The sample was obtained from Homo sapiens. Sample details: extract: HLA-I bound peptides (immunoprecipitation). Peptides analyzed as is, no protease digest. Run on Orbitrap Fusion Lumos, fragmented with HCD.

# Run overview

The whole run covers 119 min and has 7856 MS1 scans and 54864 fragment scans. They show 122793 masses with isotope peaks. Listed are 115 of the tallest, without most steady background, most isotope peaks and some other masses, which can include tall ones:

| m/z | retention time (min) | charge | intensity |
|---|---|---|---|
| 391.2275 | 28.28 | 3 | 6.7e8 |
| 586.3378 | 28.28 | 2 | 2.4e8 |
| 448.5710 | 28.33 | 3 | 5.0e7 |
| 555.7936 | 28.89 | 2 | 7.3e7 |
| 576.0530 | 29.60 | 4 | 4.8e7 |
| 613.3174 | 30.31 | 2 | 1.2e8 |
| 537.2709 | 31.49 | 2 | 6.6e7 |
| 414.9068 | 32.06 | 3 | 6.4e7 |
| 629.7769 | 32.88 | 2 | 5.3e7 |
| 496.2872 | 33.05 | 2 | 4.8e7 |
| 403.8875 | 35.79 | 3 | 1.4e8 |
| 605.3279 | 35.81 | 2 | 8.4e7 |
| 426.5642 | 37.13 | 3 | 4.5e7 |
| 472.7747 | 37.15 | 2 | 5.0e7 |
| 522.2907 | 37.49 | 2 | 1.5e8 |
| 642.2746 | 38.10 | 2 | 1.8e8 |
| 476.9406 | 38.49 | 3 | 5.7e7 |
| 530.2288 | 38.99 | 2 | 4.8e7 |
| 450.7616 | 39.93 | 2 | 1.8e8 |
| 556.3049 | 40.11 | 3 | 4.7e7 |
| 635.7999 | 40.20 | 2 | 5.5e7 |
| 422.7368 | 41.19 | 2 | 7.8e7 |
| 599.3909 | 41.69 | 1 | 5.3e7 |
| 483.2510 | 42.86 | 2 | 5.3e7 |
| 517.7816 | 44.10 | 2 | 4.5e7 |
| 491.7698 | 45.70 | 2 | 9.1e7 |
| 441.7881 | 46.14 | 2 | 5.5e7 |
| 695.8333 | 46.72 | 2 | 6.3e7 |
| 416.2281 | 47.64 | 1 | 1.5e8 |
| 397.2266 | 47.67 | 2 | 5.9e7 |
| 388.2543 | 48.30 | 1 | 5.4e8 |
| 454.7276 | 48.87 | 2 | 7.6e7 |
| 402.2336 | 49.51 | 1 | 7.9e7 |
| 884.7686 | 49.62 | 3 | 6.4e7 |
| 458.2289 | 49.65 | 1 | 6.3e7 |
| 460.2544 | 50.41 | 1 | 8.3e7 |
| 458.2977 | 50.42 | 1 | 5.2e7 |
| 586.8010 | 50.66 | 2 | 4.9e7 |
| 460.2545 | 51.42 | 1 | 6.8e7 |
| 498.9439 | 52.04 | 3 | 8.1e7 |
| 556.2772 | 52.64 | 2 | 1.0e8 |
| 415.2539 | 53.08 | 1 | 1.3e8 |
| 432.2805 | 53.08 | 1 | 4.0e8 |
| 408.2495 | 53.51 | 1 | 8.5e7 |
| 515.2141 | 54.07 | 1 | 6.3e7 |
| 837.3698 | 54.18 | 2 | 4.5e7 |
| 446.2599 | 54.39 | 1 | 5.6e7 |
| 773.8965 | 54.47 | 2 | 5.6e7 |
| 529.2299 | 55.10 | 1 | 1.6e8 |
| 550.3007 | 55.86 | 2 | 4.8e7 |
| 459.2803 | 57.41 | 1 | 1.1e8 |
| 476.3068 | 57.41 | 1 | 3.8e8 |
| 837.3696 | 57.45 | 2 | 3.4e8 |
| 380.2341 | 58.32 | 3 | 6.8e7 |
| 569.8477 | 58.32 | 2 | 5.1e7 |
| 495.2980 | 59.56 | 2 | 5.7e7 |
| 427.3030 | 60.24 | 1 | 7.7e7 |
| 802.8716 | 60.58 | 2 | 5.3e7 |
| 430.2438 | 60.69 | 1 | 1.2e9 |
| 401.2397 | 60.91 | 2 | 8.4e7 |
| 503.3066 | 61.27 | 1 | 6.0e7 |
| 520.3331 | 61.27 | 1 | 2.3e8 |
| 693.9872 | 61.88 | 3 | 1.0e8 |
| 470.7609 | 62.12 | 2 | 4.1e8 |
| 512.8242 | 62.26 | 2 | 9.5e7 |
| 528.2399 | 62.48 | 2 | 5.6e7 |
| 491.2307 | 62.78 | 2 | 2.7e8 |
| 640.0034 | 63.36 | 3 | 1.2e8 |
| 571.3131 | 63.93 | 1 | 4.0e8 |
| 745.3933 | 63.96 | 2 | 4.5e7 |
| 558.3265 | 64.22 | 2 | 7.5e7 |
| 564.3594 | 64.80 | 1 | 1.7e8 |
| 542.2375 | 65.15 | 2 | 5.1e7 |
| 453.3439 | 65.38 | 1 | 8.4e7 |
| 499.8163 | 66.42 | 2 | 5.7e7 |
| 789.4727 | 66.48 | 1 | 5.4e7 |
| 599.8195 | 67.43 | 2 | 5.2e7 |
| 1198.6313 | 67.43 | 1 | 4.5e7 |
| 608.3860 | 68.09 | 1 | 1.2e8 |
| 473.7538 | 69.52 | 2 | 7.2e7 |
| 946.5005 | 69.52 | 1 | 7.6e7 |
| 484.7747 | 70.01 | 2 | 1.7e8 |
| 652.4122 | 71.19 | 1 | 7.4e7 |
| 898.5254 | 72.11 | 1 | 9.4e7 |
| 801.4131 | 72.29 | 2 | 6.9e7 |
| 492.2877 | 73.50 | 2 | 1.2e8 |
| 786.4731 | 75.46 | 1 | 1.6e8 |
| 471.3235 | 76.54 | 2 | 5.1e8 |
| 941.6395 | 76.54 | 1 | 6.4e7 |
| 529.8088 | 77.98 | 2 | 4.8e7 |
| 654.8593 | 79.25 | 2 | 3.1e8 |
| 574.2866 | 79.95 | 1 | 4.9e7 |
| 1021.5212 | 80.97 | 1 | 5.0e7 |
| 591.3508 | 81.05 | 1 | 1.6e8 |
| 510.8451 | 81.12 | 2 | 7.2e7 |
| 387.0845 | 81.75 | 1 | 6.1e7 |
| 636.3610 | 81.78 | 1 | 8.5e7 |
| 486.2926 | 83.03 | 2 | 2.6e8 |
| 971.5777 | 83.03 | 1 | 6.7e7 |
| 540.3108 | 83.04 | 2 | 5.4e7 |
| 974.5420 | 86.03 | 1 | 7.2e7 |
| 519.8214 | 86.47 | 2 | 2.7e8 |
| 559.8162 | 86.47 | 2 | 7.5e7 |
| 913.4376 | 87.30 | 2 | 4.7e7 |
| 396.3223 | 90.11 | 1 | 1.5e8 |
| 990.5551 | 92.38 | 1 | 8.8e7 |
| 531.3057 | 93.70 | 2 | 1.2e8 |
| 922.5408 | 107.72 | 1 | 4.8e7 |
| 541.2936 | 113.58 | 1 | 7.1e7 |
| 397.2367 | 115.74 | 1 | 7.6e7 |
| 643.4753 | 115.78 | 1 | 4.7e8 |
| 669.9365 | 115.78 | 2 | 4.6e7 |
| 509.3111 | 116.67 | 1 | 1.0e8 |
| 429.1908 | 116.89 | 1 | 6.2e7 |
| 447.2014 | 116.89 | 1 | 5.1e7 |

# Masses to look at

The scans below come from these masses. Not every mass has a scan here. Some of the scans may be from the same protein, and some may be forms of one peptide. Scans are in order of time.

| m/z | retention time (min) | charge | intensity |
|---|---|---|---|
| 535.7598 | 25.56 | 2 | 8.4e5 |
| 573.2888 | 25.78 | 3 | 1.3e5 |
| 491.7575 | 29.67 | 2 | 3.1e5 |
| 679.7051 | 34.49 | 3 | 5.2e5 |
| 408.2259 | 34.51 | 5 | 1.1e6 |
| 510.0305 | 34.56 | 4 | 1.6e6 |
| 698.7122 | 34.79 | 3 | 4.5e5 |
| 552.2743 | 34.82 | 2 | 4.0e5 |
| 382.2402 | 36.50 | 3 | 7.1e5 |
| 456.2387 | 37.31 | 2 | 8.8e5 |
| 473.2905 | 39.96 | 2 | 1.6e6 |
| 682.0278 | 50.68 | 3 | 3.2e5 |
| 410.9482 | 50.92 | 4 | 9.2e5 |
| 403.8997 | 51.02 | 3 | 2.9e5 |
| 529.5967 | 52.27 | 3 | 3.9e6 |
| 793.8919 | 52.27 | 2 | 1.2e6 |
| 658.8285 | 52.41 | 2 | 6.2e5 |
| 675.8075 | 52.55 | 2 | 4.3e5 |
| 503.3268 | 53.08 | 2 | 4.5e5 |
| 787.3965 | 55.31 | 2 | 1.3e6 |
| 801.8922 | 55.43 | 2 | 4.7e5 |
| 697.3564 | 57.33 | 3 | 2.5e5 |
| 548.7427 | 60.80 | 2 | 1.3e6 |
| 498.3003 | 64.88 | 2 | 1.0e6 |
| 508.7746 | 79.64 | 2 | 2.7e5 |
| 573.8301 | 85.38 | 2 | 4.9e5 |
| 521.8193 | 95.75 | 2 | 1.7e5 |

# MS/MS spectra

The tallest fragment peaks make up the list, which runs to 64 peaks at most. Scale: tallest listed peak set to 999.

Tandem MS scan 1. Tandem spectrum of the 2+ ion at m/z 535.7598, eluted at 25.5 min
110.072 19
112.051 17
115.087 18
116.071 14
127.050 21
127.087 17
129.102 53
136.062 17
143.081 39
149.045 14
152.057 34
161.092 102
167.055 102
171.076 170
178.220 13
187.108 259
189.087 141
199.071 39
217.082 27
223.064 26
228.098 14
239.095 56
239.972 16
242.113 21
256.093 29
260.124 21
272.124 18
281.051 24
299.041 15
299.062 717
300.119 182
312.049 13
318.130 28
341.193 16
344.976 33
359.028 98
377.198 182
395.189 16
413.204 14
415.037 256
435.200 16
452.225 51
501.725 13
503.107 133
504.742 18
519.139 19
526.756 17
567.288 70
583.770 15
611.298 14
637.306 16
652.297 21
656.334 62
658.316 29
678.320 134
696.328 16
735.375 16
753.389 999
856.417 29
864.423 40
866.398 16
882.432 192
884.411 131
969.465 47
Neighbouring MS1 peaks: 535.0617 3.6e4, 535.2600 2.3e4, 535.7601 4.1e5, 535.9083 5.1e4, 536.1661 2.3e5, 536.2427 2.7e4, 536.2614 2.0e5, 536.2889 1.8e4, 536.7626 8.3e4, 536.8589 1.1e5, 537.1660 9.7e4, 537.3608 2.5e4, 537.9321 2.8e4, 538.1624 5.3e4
Sequence: TSEPSRPEPA (0.99)
Protein: Thiosulfate sulfurtransferase (TST, Q16762)
Ions assigned:
ion	m/z
a2	161.092
b2-H2O	171.076
y2	187.108
b2	189.087
internal SE-H2O	199.071
internal SE	217.082
b3-H2O	300.119
b3	318.130
internal PSR	341.193
y7++	377.198
y4-H2O	395.189
y4	413.204
prec-H2O++	526.756
internal PSRPE	567.288
y6	656.334
b6	658.316
y7-H2O	735.375
y7	753.389
a8	856.417
y8-H2O	864.423
b8-H2O	866.398
y8	882.432
b8	884.411
y9	969.465

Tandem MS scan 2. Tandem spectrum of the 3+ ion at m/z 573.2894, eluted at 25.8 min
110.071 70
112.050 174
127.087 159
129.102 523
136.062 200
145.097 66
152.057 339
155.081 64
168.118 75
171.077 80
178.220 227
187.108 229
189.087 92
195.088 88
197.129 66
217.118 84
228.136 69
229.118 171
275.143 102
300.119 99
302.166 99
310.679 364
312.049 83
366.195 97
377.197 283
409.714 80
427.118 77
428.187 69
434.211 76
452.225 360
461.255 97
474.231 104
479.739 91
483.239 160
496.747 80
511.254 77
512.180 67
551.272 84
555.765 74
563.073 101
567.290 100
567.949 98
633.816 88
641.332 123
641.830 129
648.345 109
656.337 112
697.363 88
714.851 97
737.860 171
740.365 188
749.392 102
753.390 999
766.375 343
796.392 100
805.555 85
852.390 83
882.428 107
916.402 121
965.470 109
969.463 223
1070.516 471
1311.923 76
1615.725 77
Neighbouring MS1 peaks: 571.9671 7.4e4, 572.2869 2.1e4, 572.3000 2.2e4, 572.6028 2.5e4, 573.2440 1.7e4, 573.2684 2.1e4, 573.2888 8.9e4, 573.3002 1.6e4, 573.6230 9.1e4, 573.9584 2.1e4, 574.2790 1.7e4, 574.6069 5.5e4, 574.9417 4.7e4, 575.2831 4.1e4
Compared with scan 1, the neutral mass is about 647.34 Da heavier. Recurring here: that scan's y2, y6, y7, y7++, y8 and y9. Shifted by that mass: scan 1's b3 to 965.470 (b9 here).
Sequence: KEGHPVTSEPSRPEPA (0.99)
Protein: Thiosulfate sulfurtransferase (TST, Q16762)
Ions assigned:
ion	m/z
H immonium	110.071
internal TS-H2O	171.077
y2	187.108
internal TS	189.087
internal GH	195.088
internal PV	197.129
b5++	275.143
b7-H2O++	366.195
y7++	377.197
b8-H2O++	409.714
b4-H2O	434.211
b4	452.225
b9-H2O++	474.231
b9++	483.239
prec-H2O+++	567.290
y12++	633.816
b6	648.345
y6	656.337
b7	749.392
y7	753.390
b14++	766.375
y8	882.428
b9	965.470
y9	969.463
y10	1070.516

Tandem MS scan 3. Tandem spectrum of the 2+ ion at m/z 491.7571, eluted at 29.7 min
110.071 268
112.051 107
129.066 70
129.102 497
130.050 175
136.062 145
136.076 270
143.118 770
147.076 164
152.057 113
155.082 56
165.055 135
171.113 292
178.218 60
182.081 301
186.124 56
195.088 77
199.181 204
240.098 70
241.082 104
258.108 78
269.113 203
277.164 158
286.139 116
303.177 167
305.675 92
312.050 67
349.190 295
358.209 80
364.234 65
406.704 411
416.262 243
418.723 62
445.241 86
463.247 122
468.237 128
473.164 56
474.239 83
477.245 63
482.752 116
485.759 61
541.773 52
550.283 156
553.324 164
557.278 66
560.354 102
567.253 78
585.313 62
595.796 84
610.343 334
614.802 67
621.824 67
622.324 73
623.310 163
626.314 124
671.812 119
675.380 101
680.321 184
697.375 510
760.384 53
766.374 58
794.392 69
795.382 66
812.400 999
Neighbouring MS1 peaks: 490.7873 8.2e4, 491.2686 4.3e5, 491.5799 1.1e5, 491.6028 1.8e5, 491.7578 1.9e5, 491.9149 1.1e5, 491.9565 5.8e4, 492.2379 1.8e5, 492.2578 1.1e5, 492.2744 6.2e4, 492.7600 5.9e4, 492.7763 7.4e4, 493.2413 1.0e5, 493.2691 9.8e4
Sequence: GLDSGHIRGA (0.99)
Protein: Thiosulfate sulfurtransferase (TST, Q16762)
Ions assigned:
ion	m/z
H immonium	110.071
y2-H2O	129.066
a2	143.118
y2	147.076
b2	171.113
internal GH	195.088
y5++	277.164
b3	286.139
y3	303.177
y6++	305.675
y7++	349.190
y8++	406.704
y4	416.262
b8++	418.723
y9++	463.247
prec-H2O++	482.752
y5	553.324
b6	567.253
y6	610.343
y7	697.375
y8-H2O	794.392
y8-NH3	795.382
y8	812.400

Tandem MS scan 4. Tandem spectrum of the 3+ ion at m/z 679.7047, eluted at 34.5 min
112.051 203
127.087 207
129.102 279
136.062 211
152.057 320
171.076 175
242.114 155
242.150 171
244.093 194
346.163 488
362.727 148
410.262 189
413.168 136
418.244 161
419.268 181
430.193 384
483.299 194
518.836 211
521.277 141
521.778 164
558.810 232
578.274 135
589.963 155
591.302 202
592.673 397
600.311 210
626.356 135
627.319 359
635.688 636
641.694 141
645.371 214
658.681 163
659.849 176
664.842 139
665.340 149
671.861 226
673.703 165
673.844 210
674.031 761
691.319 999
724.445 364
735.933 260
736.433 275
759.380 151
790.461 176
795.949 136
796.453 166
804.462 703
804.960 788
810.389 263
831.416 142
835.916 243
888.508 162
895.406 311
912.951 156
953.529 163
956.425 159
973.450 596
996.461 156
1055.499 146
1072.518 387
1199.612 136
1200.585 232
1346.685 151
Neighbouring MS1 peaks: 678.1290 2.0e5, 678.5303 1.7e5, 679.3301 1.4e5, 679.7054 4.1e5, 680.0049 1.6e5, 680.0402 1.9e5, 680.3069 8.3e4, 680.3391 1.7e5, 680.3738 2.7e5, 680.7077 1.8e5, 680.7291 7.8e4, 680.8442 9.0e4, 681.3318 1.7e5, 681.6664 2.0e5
Sequence: IQRTPKIQVYSRHPAEN (0.99)
Protein: Beta-2-microglobulin (B2M, P61769)
Ions assigned:
ion	m/z
b2	242.150
y2-H2O	244.093
b6++	362.727
b7-H2O++	410.262
y4-NH3	413.168
b7++	419.268
y4	430.193
b8++	483.299
prec-H2O+++	673.703
prec-NH3+++	674.031
b6	724.445
b12++	735.933
b12++ M+1	736.433
b13-NH3++	795.949
b13-NH3++ M+1	796.453
b13++	804.462
b13++ M+1	804.960
y7	810.389
b15++	888.508
y8-NH3	956.425
y8	973.450
y9-NH3	1055.499
y9	1072.518
y10	1200.585

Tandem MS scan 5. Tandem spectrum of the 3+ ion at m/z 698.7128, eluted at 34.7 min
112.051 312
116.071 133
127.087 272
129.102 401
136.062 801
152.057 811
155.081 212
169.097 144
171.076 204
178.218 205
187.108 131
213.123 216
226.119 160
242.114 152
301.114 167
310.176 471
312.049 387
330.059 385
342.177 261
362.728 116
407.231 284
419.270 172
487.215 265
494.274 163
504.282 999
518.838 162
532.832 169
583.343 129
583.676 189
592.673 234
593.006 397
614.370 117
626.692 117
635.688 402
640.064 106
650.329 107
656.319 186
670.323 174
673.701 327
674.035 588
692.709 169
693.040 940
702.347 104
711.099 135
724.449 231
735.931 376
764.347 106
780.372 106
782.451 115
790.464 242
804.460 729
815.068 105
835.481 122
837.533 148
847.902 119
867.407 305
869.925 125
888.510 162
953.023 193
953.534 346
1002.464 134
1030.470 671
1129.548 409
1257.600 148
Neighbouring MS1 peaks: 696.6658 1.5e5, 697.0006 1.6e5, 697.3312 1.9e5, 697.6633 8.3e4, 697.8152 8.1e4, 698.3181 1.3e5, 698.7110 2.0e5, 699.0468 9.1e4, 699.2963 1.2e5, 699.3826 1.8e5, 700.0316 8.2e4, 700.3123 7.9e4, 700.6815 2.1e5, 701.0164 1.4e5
Compared with scan 4, the neutral mass is about 57.02 Da heavier. The peaks in common include that scan's b6, b6++, b7++, b12++, b13++ and b15++. Moved by the same mass: that scan's y4 to 487.215 (y5 here), y7 to 867.407 (y8 here), y8 to 1030.470 (y9 here), y9 to 1129.548 (y10 here), y10 to 1257.600 (y11 here).
Sequence: IQRTPKIQVYSRHPAENG (0.99)
Protein: Beta-2-microglobulin (B2M, P61769)
Ions assigned:
ion	m/z
y3-H2O	301.114
b6++	362.728
b7++	419.270
y5	487.215
internal IQVY	504.282
b9++	532.832
b10++	614.370
prec-H2O+++	692.709
prec-NH3+++	693.040
b6	724.449
b12++	735.931
y7	780.372
b13++	804.460
b7	837.533
y8	867.407
b15++	888.510
b16++	953.023
b16++ M+1	953.534
y9	1030.470
y10	1129.548
y11	1257.600

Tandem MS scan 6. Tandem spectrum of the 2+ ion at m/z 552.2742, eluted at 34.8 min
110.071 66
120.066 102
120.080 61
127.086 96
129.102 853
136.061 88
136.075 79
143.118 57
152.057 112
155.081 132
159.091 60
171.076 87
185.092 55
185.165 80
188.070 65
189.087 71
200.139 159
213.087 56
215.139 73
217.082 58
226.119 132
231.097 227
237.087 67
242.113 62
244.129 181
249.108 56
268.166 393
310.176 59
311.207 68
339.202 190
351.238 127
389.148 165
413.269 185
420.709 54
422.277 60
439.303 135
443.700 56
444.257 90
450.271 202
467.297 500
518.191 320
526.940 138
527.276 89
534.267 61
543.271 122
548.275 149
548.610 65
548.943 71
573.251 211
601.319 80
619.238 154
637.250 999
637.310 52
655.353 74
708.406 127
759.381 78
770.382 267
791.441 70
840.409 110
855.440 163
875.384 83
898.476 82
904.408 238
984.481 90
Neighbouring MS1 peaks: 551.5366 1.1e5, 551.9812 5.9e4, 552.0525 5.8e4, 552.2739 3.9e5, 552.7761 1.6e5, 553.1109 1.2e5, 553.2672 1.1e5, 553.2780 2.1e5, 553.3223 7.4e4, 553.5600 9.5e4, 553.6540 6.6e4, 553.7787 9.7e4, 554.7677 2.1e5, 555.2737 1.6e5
Sequence: KAPGIPSGM(ox)ET (0.99)
Protein: Sulfotransferase 1A1 (SULT1A1, P50225)
Ions assigned:
ion	m/z
y1	120.066
b2	200.139
internal APG	226.119
y2-H2O	231.097
internal PSG	242.113
y2	249.108
internal PGI	268.166
internal APGI	339.202
internal PSGM(ox)	389.148
a5	439.303
b5-NH3	450.271
b5	467.297
internal PSGM(ox)E	518.191
prec-H2O++	543.271
y6-CH4SO	573.251
y6-H2O	619.238
y6	637.250
b8	708.406
b9-CH4SO	791.441
y9-CH4SO	840.409
b9	855.440
y9	904.408
b10	984.481

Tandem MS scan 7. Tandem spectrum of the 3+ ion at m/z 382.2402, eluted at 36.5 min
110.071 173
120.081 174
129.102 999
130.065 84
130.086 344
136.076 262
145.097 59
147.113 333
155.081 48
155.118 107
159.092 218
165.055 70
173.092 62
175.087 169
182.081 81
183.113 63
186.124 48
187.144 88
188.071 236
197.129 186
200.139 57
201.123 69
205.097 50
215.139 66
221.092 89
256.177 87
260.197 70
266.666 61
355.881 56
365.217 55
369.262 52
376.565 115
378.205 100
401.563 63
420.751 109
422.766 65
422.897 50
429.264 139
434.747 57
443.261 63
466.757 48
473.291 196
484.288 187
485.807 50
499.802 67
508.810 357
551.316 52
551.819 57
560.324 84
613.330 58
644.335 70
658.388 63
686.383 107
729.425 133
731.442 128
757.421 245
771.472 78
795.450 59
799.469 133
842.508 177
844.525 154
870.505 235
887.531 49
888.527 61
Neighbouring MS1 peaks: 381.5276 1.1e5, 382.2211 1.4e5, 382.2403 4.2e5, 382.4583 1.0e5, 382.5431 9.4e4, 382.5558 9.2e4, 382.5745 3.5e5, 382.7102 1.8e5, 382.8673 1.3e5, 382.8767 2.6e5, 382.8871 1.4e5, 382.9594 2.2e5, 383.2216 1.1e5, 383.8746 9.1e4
Sequence: KATLDRSLLK (0.99)
Protein: Thiosulfate sulfurtransferase (TST, Q16762)
Ions assigned:
ion	m/z
y1-H2O	129.102
y1-NH3	130.086
y1	147.113
b2-NH3	183.113
y3++	187.144
b2	200.139
y2	260.197
prec-NH3+++	376.565
b7-NH3++	378.205
y7++	422.766
b8-NH3++	434.747
b8++	443.261
y8++	473.291
b9++	499.802
y9++	508.810
y6	731.442
y7	844.525

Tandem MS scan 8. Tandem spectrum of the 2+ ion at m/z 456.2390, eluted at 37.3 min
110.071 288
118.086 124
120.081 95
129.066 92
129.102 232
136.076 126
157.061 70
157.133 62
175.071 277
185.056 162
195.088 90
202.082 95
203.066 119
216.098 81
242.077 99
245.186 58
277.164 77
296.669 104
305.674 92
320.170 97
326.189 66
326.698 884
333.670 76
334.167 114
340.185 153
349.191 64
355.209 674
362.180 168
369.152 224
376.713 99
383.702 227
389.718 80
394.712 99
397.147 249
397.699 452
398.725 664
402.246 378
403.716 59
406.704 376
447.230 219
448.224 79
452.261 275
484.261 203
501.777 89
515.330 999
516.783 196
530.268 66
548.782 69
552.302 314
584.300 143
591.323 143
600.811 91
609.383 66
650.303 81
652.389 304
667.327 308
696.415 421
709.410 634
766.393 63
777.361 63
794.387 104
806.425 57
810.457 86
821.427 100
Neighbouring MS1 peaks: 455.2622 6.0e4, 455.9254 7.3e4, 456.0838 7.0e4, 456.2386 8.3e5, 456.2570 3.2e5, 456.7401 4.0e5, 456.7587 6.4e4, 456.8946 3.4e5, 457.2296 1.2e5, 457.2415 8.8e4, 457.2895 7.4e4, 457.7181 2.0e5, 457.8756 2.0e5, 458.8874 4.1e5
Sequence: DSGHIRGAV (0.99)
Protein: Thiosulfate sulfurtransferase (TST, Q16762)
Ions assigned:
ion	m/z
H immonium	110.071
y1	118.086
internal GA	129.066
a2	175.071
b2-H2O	185.056
internal GH	195.088
b2	203.066
b3-H2O	242.077
y6++	326.698
b6++	333.670
y7++	355.209
b7++	362.180
a4	369.152
y8-H2O++	389.718
b4	397.147
b8++	397.699
y8++	398.725
y4	402.246
prec-H2O++	447.230
y5	515.330
y6	652.389
y7	709.410
a8	766.393
b8-NH3	777.361
b8	794.387

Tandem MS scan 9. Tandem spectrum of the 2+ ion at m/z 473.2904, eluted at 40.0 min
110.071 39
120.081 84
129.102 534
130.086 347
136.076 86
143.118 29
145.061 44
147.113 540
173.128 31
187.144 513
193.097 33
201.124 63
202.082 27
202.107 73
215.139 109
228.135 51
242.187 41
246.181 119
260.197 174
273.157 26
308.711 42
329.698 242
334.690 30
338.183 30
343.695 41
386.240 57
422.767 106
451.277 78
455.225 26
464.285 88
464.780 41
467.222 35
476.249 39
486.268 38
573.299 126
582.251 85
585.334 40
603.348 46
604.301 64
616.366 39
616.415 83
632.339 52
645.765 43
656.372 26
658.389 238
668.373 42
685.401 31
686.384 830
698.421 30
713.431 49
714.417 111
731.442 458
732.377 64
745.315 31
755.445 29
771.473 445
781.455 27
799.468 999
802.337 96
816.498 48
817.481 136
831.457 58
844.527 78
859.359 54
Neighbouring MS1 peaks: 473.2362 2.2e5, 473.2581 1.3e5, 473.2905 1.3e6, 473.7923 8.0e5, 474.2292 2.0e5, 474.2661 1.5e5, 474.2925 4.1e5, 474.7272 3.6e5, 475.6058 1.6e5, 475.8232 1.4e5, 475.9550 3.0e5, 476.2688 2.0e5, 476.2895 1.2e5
Against scan 7, the neutral mass is about 199.13 Da lighter. The peaks in common include that scan's y1, y2, y6, y7 and y7++. Shifted by that mass, divided by the ion's charge: scan 7's b8++ to 343.695 (b6++ here).
Sequence: TLDRSLLK (0.99)
Protein: Thiosulfate sulfurtransferase (TST, Q16762)
Ions assigned:
ion	m/z
y1-H2O	129.102
y1-NH3	130.086
y1	147.113
internal SL-CO	173.128
a2	187.144
internal SL	201.124
b2	215.139
y2-H2O	242.187
y2	260.197
y5++	308.711
b6-H2O++	334.690
b6++	343.695
y7++	422.767
prec-H2O++	464.285
prec-NH3++	464.780
b4	486.268
b5	573.299
y5	616.415
a6	658.389
b6-H2O	668.373
b6	686.384
y6-H2O	713.431
y6-NH3	714.417
y6	731.442
a7	771.473
b7-H2O	781.455
b7	799.468
y7	844.527

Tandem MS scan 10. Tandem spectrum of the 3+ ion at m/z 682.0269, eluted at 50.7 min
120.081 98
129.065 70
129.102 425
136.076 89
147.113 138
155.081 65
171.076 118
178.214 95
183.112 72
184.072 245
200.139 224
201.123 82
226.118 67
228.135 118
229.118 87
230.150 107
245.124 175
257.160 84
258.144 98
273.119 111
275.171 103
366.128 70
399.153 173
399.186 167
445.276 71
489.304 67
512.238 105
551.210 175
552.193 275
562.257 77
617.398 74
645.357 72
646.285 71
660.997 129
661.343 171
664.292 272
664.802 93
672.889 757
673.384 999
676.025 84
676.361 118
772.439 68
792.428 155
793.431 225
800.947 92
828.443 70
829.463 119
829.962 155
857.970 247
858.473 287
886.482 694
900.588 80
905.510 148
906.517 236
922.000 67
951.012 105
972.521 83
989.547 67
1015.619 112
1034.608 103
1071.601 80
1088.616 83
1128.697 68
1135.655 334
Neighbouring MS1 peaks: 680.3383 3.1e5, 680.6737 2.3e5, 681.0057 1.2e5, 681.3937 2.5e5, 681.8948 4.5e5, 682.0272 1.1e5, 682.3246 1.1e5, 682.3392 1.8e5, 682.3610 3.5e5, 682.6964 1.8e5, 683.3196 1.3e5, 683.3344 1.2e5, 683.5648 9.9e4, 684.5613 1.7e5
Sequence: GSGAGGGGSAEQLDALVKKDKV (0.99)
Protein: Glutaredoxin-related protein 5, mitochondrial (GLRX5, Q86SX6)
Ions assigned:
ion	m/z
b3-H2O	184.072
a4	245.124
b4	273.119
y4	489.304
y5	617.398
prec-H2O+++	676.025
prec-H2O+++ M+1	676.361
y14++	772.439
y15++	800.947
y16++	829.463
y16++ M+1	829.962
y17++	857.970
y17++ M+1	858.473
y18++	886.482
y8	900.588
y19++	922.000
y9	1015.619
y10	1128.697

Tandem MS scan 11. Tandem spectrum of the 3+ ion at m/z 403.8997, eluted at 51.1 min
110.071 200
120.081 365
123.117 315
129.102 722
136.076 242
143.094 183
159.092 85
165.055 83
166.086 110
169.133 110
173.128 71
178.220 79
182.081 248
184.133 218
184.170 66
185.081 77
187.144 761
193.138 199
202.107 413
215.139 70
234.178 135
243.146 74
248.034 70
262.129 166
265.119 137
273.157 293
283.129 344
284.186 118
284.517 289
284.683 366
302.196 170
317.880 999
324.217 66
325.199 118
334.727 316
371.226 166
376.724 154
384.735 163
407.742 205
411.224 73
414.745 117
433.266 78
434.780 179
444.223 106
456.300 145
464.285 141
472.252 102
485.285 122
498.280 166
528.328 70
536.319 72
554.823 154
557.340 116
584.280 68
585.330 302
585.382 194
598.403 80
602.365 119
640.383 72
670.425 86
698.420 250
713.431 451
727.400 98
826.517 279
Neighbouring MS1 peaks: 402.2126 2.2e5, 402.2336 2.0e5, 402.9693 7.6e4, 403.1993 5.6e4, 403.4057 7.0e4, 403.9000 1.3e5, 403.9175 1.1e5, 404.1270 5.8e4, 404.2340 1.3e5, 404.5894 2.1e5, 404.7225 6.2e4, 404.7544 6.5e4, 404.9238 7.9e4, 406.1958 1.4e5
Relative to scan 9, the neutral mass is about 264.11 Da heavier. The peaks in common include that scan's b2. Shifted by that mass, divided by the ion's charge: that scan's y1 to 411.224 (y3 here), y7++ to 554.823 (y9++ here).
Sequence: TLDRSLLKTY (0.99)
Protein: Thiosulfate sulfurtransferase (TST, Q16762)
Ions assigned:
ion	m/z
Y immonium	136.076
y1	182.081
a2	187.144
b2	215.139
y2-H2O	265.119
y2	283.129
y3	411.224
b8++	464.285
y8++	498.280
y9++	554.823

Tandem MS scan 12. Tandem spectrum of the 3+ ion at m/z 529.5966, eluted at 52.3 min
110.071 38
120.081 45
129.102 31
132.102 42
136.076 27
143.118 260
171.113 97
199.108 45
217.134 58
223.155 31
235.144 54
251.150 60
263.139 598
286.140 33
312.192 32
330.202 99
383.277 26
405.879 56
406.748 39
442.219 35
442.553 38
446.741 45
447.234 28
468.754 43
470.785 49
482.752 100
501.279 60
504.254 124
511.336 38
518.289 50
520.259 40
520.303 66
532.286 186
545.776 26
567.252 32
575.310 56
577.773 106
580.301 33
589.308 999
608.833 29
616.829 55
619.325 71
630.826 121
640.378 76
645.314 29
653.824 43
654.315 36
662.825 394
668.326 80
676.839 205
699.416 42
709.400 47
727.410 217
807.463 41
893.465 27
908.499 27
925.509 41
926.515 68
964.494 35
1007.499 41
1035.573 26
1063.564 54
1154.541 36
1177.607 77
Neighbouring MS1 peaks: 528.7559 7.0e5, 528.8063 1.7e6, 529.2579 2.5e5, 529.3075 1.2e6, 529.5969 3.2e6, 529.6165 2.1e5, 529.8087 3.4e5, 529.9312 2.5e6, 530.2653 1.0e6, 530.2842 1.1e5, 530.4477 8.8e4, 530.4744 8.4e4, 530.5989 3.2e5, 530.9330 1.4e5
Compared with scan 3, this peptide measures about 604.27 Da heavier. Shared peaks include scan 3's b2, b3 and b6.
Sequence: GLDSGHIRGAVNM(ox)PF (0.99)
Protein: Thiosulfate sulfurtransferase (TST, Q16762)
Ions assigned:
ion	m/z
H immonium	110.071
F immonium	120.081
a2	143.118
b2	171.113
internal HI-CO	223.155
internal HI	251.150
y2	263.139
b3	286.140
b9++	447.234
b10++	482.752
b11++	532.286
b6	567.252
b12-H2O++	580.301
b12++	589.308
b13-H2O++	653.824
b13-NH3++	654.315
b13++	662.825
b9	893.465
b10	964.494
a11	1035.573
b11	1063.564
b12	1177.607
Probable second peptide in the scan: RLIQESPTL (2+), giving y1 132.102, y3 330.202, b3 383.277, b4 511.336, b5 640.378, b6 727.410, b8 925.509

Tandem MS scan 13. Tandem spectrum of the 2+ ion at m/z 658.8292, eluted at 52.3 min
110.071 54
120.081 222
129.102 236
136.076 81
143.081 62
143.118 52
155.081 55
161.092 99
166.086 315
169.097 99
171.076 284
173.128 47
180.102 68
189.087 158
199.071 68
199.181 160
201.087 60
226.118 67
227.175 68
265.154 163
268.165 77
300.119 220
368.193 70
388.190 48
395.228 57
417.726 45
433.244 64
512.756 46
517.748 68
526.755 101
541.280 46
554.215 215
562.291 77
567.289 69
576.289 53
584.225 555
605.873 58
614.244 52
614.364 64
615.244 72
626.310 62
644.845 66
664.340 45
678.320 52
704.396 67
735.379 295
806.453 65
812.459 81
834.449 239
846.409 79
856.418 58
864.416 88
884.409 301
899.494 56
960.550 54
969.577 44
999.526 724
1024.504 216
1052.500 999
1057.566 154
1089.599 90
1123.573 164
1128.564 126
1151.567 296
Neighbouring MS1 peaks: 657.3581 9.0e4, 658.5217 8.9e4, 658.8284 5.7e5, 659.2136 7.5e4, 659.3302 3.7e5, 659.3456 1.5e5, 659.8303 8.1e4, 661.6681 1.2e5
Relative to scan 1, this peptide measures about 246.14 Da heavier. Shared peaks include that scan's b2 and b8. Moved by the same mass: scan 1's y2 to 433.244 (y4 here), y7 to 999.526 (y9 here), y8 to 1128.564 (y10 here).
Sequence: TSEPSRPEPAVF (0.95)
Protein: Thiosulfate sulfurtransferase (TST, Q16762)
Ions assigned:
ion	m/z
F immonium	120.081
a2	161.092
y1	166.086
internal PA	169.097
b2-H2O	171.076
b2	189.087
y2	265.154
internal PAV	268.165
b3-H2O	300.119
y4	433.244
b10-H2O++	517.748
b10++	526.755
y5	562.291
b11-H2O++	567.289
b11++	576.289
internal PSRPEP	664.340
a8	856.418
b8	884.409
y9	999.526
a10	1024.504
b10	1052.500
a11	1123.573
y10	1128.564
b11	1151.567

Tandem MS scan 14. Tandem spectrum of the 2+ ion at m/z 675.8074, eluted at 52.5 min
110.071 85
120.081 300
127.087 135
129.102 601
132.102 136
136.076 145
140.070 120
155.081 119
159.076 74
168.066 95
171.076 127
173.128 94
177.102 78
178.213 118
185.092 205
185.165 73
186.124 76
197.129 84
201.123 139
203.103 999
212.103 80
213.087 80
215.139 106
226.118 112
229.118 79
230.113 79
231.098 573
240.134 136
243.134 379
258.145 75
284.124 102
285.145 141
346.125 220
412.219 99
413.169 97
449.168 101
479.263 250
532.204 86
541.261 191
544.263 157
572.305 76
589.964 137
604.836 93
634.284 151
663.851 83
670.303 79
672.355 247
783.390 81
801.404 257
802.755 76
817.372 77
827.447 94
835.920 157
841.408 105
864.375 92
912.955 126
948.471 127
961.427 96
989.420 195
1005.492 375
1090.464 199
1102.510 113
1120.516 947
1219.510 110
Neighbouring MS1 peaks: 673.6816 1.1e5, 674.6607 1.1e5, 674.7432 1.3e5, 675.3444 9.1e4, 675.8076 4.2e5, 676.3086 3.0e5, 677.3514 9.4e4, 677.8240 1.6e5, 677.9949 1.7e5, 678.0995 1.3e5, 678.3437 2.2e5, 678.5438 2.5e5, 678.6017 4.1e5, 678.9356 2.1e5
Sequence: TEDGFEKGPEEL (0.99)
Protein: Thiosulfate sulfurtransferase (TST, Q16762)
Ions assigned:
ion	m/z
F immonium	120.081
internal GP-CO	127.087
y1	132.102
internal GP	155.081
internal KG	186.124
a2	203.103
b2-H2O	213.087
b2	231.098
internal EK-H2O	240.134
y2-H2O	243.134
internal EK	258.145
internal GPE	284.124
b3	346.125
internal EKGP	412.219
internal GPEE	413.169
internal EDGF	449.168
b5-H2O	532.204
y5	544.263
y6	672.355
y7-H2O	783.390
y7	801.404
b8	864.375
y8	948.471
b9	961.427
y9	1005.492
b10	1090.464
y10-H2O	1102.510
y10	1120.516
b11	1219.510

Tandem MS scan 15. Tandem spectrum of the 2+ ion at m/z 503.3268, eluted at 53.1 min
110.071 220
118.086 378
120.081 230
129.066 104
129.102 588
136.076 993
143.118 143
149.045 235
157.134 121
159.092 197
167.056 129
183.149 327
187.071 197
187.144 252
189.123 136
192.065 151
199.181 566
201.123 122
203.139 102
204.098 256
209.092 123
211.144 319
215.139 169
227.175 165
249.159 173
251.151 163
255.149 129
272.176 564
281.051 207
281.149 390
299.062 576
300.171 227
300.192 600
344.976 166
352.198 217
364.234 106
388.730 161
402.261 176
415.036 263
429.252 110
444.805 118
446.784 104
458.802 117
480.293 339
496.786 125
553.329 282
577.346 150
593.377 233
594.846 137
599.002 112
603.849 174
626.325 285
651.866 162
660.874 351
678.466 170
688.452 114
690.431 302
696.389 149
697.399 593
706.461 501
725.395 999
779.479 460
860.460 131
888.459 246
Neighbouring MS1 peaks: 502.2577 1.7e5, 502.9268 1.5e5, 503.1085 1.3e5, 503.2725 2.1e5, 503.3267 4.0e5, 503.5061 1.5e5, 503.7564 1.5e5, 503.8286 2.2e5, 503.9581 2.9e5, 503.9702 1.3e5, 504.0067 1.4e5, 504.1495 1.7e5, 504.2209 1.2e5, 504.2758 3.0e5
Sequence: LLKTHLPLA (0.99)
Protein: Sulfotransferase 1A1 (SULT1A1, P50225) (or a close relative)
Ions assigned:
ion	m/z
H immonium	110.071
a2	199.181
y2	203.139
b2	227.175
y3	300.192
b7++	402.261
y8++	446.784
b8++	458.802
b5	593.377
a6	678.466
b6-H2O	688.452
b6	706.461
y7	779.479

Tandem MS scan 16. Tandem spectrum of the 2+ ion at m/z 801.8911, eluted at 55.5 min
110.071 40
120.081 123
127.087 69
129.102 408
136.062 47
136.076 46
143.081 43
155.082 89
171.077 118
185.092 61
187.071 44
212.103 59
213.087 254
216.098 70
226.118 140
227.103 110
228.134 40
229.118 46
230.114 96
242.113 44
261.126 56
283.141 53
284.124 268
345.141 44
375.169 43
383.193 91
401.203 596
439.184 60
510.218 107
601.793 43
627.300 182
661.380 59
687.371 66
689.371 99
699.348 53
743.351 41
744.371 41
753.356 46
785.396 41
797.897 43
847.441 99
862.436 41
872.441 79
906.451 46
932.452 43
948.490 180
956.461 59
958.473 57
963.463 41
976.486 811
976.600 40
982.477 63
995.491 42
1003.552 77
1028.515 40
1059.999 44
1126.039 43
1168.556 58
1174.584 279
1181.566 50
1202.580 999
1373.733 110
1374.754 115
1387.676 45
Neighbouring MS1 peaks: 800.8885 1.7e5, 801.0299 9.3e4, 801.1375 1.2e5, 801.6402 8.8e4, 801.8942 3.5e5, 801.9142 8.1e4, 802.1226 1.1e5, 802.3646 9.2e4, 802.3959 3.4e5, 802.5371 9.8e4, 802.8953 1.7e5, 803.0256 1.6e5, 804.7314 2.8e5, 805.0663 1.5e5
Sequence: SQGRFLGTEPEPDAV (0.99)
Protein: Thiosulfate sulfurtransferase (TST, Q16762)
Ions assigned:
ion	m/z
F immonium	120.081
internal PD-CO	185.092
internal DA	187.071
internal PD	213.087
b2	216.098
internal EP	227.103
internal PDA	284.124
y4-H2O	383.193
y4	401.203
internal PEPD	439.184
internal PEPDA	510.218
b11++	601.793
y6	627.300
a6	661.380
b6	689.371
b14++	743.351
b8	847.441
a9	948.490
b9-H2O	958.473
b9	976.486
a11	1174.584
b11	1202.580
y13	1387.676

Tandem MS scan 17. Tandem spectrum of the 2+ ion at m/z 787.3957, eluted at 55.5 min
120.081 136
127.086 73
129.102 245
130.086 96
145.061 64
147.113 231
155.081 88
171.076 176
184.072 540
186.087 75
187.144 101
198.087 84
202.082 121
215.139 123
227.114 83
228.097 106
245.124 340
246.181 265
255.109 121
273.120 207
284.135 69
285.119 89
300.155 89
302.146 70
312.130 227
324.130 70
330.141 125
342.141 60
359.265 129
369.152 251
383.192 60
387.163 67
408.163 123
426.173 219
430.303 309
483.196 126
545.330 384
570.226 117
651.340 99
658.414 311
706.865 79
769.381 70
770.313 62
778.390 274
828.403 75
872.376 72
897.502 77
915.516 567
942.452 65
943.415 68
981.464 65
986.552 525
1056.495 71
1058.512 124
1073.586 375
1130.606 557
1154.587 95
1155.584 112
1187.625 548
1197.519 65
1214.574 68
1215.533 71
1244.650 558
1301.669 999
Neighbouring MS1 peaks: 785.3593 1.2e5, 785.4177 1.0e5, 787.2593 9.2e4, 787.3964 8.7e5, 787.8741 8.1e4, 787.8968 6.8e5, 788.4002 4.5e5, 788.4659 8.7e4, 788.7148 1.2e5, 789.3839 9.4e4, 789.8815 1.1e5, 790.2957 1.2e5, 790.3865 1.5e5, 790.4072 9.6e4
Against scan 10, this peptide measures about 470.28 Da lighter. Recurring here: scan 10's b4. Shifted by that mass, divided by the ion's charge: scan 10's y5 to 147.113 (y1 here), y8 to 430.303 (y4 here), y9 to 545.330 (y5 here), y10 to 658.414 (y6 here), y18++ to 651.340 (y14++ here).
Sequence: GSGAGGGGSAEQLDALVK (0.99)
Protein: Glutaredoxin-related protein 5, mitochondrial (GLRX5, Q86SX6)
Ions assigned:
ion	m/z
y1-H2O	129.102
y1-NH3	130.086
b2	145.061
y1	147.113
b3-H2O	184.072
internal GAG	186.087
b3	202.082
a4	245.124
y2	246.181
b4-H2O	255.109
b4	273.120
internal LDA	300.155
a5	302.146
b5-H2O	312.130
b5	330.141
y3	359.265
b6-H2O	369.152
b6	387.163
b7-H2O	426.173
y4	430.303
b8-H2O	483.196
y5	545.330
b9-H2O	570.226
y14++	651.340
y6	658.414
b11-H2O	770.313
prec-H2O++	778.390
y8-H2O	897.502
y8	915.516
y9	986.552
y10	1073.586
y11	1130.606
y12	1187.625
b15-H2O	1197.519
b15	1215.533
y13	1244.650
y14	1301.669

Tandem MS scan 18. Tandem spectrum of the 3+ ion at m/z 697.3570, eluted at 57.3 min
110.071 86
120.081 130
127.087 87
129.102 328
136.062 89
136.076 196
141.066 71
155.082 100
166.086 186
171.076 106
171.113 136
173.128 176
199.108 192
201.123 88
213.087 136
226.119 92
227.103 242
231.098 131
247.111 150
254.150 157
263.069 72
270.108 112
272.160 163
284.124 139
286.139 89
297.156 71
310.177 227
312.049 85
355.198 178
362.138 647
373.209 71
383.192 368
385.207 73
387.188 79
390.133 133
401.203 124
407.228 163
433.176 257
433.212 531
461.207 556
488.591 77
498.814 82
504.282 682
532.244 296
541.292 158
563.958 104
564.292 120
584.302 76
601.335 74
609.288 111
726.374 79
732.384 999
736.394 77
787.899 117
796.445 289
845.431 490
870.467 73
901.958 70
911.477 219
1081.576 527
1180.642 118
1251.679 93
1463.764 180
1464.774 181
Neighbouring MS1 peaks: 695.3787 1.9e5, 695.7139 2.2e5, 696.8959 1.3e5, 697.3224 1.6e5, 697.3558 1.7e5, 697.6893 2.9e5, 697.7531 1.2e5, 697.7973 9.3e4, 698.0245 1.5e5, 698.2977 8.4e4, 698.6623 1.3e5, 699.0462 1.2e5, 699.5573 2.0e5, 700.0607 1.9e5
Sequence: LGTEPEPDAVGLDSGHIRGAV (0.90)
Protein: Thiosulfate sulfurtransferase (TST, Q16762)
Ions assigned:
ion	m/z
H immonium	110.071
b2	171.113
b3-H2O	254.150
b3	272.160
internal PDA	284.124
internal DAV	286.139
a4	373.209
b4-H2O	383.192
internal VGLD	385.207
b4	401.203
y11++	541.292
b6-H2O	609.288
y15++	732.384
y16-H2O++	787.899
y8	796.445
y17++	845.431
y9	911.477
y11	1081.576
y12	1180.642
y13	1251.679
y15	1463.764
y15 M+1	1464.774

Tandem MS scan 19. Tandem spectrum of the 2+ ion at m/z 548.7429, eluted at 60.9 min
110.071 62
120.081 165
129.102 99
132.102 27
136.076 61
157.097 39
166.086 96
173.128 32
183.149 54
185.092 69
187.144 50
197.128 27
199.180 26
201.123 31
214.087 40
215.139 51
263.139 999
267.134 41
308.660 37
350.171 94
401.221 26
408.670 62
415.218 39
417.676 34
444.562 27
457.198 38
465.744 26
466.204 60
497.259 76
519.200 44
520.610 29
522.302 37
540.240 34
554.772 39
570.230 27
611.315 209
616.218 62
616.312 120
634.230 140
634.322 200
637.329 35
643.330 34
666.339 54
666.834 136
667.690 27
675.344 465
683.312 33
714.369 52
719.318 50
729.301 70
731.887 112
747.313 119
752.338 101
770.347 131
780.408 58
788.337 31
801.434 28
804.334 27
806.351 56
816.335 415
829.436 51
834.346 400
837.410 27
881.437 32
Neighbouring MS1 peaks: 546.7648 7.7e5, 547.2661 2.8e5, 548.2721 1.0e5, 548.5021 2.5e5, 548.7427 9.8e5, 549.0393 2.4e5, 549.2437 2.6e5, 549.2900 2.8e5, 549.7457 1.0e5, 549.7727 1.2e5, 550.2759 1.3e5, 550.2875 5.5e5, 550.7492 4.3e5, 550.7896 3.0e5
Sequence: FM(ox)DHSISPF (0.98)
Protein: Sulfotransferase 1A1 (SULT1A1, P50225) (or a close relative)
Ions assigned:
ion	m/z
H immonium	110.071
F immonium	120.081
internal SP-CO	157.097
y1	166.086
internal SI-CO	173.128
internal SP	185.092
internal SI	201.123
y2	263.139
y3	350.171
b7-H2O++	408.670
b7++	417.676
b8-H2O++	457.198
b8++	466.204
b5-CH4SO	570.230
b5-H2O	616.218
b5	634.230
b6-CH4SO	683.312
a6	719.318
b6-H2O	729.301
b6	747.313
b7-CH4SO	770.347
a7	806.351
b7-H2O	816.335
b7	834.346

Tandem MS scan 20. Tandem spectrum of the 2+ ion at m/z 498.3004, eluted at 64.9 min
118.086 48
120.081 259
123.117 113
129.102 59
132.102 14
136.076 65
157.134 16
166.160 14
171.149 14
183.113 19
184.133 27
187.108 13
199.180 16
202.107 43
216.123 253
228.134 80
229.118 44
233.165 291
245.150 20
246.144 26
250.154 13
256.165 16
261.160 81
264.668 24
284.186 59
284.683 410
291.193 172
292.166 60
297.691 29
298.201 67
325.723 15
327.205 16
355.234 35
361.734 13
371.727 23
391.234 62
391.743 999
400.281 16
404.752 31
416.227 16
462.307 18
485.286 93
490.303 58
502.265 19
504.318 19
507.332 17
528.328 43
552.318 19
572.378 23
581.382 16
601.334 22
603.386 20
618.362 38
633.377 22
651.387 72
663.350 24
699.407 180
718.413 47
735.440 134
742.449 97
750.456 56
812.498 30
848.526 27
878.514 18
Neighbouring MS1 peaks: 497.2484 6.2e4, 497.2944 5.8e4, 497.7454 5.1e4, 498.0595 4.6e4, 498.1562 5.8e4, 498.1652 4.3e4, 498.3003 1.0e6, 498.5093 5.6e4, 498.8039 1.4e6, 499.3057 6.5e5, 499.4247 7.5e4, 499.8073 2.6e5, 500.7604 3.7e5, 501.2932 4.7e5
Sequence: FLYKVVQV (0.99)
Protein: AP-1 complex subunit mu-1 (AP1M1, Q9BXS5)
Ions assigned:
ion	m/z
y1	118.086
F immonium	120.081
Y immonium	136.076
y2-H2O	228.134
y2-NH3	229.118
a2	233.165
y2	246.144
b2	261.160
y3-H2O	327.205
internal YKV	391.234
internal YKVV	490.303
internal LYKV	504.318
b4	552.318
y5	572.378
b5-H2O	633.377
b5	651.387
y6-NH3	718.413
y6	735.440
b6	750.456
y7	848.526
b7	878.514

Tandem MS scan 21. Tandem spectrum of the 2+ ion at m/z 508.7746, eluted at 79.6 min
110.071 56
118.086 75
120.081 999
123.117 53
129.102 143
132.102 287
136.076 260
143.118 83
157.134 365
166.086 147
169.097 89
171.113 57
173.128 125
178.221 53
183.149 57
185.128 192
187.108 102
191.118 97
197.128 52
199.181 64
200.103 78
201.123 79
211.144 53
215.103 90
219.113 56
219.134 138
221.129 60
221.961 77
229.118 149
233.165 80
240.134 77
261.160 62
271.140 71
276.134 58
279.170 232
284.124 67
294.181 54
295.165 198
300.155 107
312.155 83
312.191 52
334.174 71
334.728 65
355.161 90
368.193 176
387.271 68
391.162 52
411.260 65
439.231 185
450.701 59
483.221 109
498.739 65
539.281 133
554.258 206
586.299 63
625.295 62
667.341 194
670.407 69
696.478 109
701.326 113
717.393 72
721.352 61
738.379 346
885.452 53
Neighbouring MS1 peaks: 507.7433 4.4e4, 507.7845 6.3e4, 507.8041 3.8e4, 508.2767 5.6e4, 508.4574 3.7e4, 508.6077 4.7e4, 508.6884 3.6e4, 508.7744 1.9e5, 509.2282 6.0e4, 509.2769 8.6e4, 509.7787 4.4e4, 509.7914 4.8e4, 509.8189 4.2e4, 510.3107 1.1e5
Sequence: ALDPAAQAFL (0.99)
Protein: Protein phosphatase 1 regulatory subunit 15B (PPP1R15B, Q5SWA1)
Ions assigned:
ion	m/z
F immonium	120.081
y1	132.102
a2	157.134
b2	185.128
internal PAA	240.134
y2-H2O	261.160
internal AAQ	271.140
y2	279.170
internal DPA	284.124
b3	300.155
internal DPAA	355.161
internal PAAQ	368.193
internal PAAQA	439.231
b6	539.281
internal PAAQAF	586.299
b7	667.341
y7	717.393
b8-NH3	721.352
b8	738.379
b9	885.452

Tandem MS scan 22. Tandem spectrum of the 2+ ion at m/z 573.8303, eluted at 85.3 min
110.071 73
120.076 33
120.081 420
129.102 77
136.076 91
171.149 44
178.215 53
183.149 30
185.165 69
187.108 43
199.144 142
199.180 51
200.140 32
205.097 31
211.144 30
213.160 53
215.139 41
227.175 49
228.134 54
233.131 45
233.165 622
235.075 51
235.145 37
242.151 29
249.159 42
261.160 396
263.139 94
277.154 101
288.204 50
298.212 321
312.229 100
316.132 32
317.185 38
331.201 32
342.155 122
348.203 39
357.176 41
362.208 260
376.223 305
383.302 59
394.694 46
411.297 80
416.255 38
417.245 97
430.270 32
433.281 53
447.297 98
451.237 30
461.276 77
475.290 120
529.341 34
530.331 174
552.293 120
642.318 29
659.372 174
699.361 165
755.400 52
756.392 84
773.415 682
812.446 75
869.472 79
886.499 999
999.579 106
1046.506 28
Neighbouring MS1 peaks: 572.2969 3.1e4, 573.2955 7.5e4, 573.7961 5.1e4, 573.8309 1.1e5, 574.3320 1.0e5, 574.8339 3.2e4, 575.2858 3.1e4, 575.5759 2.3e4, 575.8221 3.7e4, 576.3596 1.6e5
Sequence: FLLNELERL (0.99)
Protein: Cysteine sulfinic acid decarboxylase (CSAD, Q9Y600)
Ions assigned:
ion	m/z
F immonium	120.081
internal LL-CO	199.180
internal LN-CO	200.140
internal LL	227.175
internal LN	228.134
a2	233.165
b2	261.160
y2	288.204
internal LNE	357.176
y3	417.245
y4	530.331
y5	659.372
y6-H2O	755.400
y6-NH3	756.392
y6	773.415
y7-NH3	869.472
y7	886.499
y8	999.579

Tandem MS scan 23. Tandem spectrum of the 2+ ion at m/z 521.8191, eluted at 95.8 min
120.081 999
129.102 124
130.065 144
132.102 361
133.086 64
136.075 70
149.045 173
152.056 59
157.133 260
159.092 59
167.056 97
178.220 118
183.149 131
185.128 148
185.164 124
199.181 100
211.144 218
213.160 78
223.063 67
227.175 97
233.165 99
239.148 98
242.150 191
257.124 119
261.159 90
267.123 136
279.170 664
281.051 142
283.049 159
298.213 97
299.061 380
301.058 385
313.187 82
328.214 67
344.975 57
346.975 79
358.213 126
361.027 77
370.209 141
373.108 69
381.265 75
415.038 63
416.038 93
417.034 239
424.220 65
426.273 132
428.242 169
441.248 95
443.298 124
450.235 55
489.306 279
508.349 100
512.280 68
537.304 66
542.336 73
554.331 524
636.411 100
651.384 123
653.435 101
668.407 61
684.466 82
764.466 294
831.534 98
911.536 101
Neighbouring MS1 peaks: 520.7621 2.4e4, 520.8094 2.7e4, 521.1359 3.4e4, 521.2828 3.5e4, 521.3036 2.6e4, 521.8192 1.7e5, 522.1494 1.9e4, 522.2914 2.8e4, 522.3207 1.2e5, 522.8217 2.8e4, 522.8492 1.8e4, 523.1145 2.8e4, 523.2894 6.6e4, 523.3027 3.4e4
Sequence: ALLQQPLFL (0.99)
Protein: Large neutral amino acids transporter small subunit 4 (SLC43A2, Q8N370)
Ions assigned:
ion	m/z
F immonium	120.081
y1	132.102
a2	157.133
internal PL-CO	183.149
b2	185.128
internal LL-CO	199.181
internal PL	211.144
internal LL	227.175
internal LQ	242.150
internal QQ	257.124
y2-H2O	261.159
y2	279.170
b3	298.213
internal PLF	358.213
internal LQQ	370.209
b4	426.273
y4	489.306
b5-NH3	537.304
b5	554.331
b6	651.384
b7	764.466
b8	911.536

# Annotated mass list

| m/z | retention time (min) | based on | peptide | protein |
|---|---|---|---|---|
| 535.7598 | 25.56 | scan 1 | TSEPSRPEPA | TST |
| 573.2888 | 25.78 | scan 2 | KEGHPVTSEPSRPEPA | TST |
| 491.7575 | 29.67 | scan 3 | GLDSGHIRGA | TST |
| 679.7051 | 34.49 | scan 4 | IQRTPKIQVYSRHPAEN | B2M |
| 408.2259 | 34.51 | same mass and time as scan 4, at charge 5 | IQRTPKIQVYSRHPAEN | B2M |
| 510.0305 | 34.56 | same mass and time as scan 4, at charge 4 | IQRTPKIQVYSRHPAEN | B2M |
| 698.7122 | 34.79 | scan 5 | IQRTPKIQVYSRHPAENG | B2M |
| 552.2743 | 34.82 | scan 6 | KAPGIPSGM(ox)ET | SULT1A1 |
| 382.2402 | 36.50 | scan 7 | KATLDRSLLK | TST |
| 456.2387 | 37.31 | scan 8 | DSGHIRGAV | TST |
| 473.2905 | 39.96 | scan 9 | TLDRSLLK | TST |
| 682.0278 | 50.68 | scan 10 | GSGAGGGGSAEQLDALVKKDKV | GLRX5 |
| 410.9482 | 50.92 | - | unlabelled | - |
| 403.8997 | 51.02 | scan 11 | TLDRSLLKTY | TST |
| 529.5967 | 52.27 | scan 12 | GLDSGHIRGAVNM(ox)PF | TST |
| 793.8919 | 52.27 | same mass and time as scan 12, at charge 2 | GLDSGHIRGAVNM(ox)PF | TST |
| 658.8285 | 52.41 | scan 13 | TSEPSRPEPAVF | TST |
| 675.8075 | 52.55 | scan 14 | TEDGFEKGPEEL | TST |
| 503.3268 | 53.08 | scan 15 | LLKTHLPLA | SULT1A1 (or a close relative) |
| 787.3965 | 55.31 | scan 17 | GSGAGGGGSAEQLDALVK | GLRX5 |
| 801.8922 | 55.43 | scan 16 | SQGRFLGTEPEPDAV | TST |
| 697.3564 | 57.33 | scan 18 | LGTEPEPDAVGLDSGHIRGAV | TST |
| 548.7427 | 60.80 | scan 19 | FM(ox)DHSISPF | SULT1A1 (or a close relative) |
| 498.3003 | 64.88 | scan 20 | FLYKVVQV | AP1M1 |
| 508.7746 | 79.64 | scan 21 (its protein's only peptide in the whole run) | ALDPAAQAFL | PPP1R15B (rests on one peptide) |
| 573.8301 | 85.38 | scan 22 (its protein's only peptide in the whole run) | FLLNELERL | CSAD (rests on one peptide) |
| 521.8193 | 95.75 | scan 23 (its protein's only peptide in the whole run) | ALLQQPLFL | SLC43A2 (rests on one peptide) |

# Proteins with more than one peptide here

- Scans 1, 2, 3, 7, 8, 9, 11, 12, 13, 14, 16 and 18: 12 peptides of Thiosulfate sulfurtransferase (TST, Q16762). These scans cover residues 136-165, 184-213 and 218-229 of its 297 residues.
- Scans 4 and 5: 2 peptides of Beta-2-microglobulin (B2M, P61769). These scans cover residues 21-38 of its 119 residues.
- Scans 6, 15 and 19: 3 peptides of Sulfotransferase 1A1 (SULT1A1, P50225). These scans cover residues 85-95, 104-112 and 247-255 of its 295 residues. 2 of the peptides could also come from a close relative.
- Scans 10 and 17: 2 peptides of Glutaredoxin-related protein 5, mitochondrial (GLRX5, Q86SX6). These scans cover residues 33-54 of its 157 residues.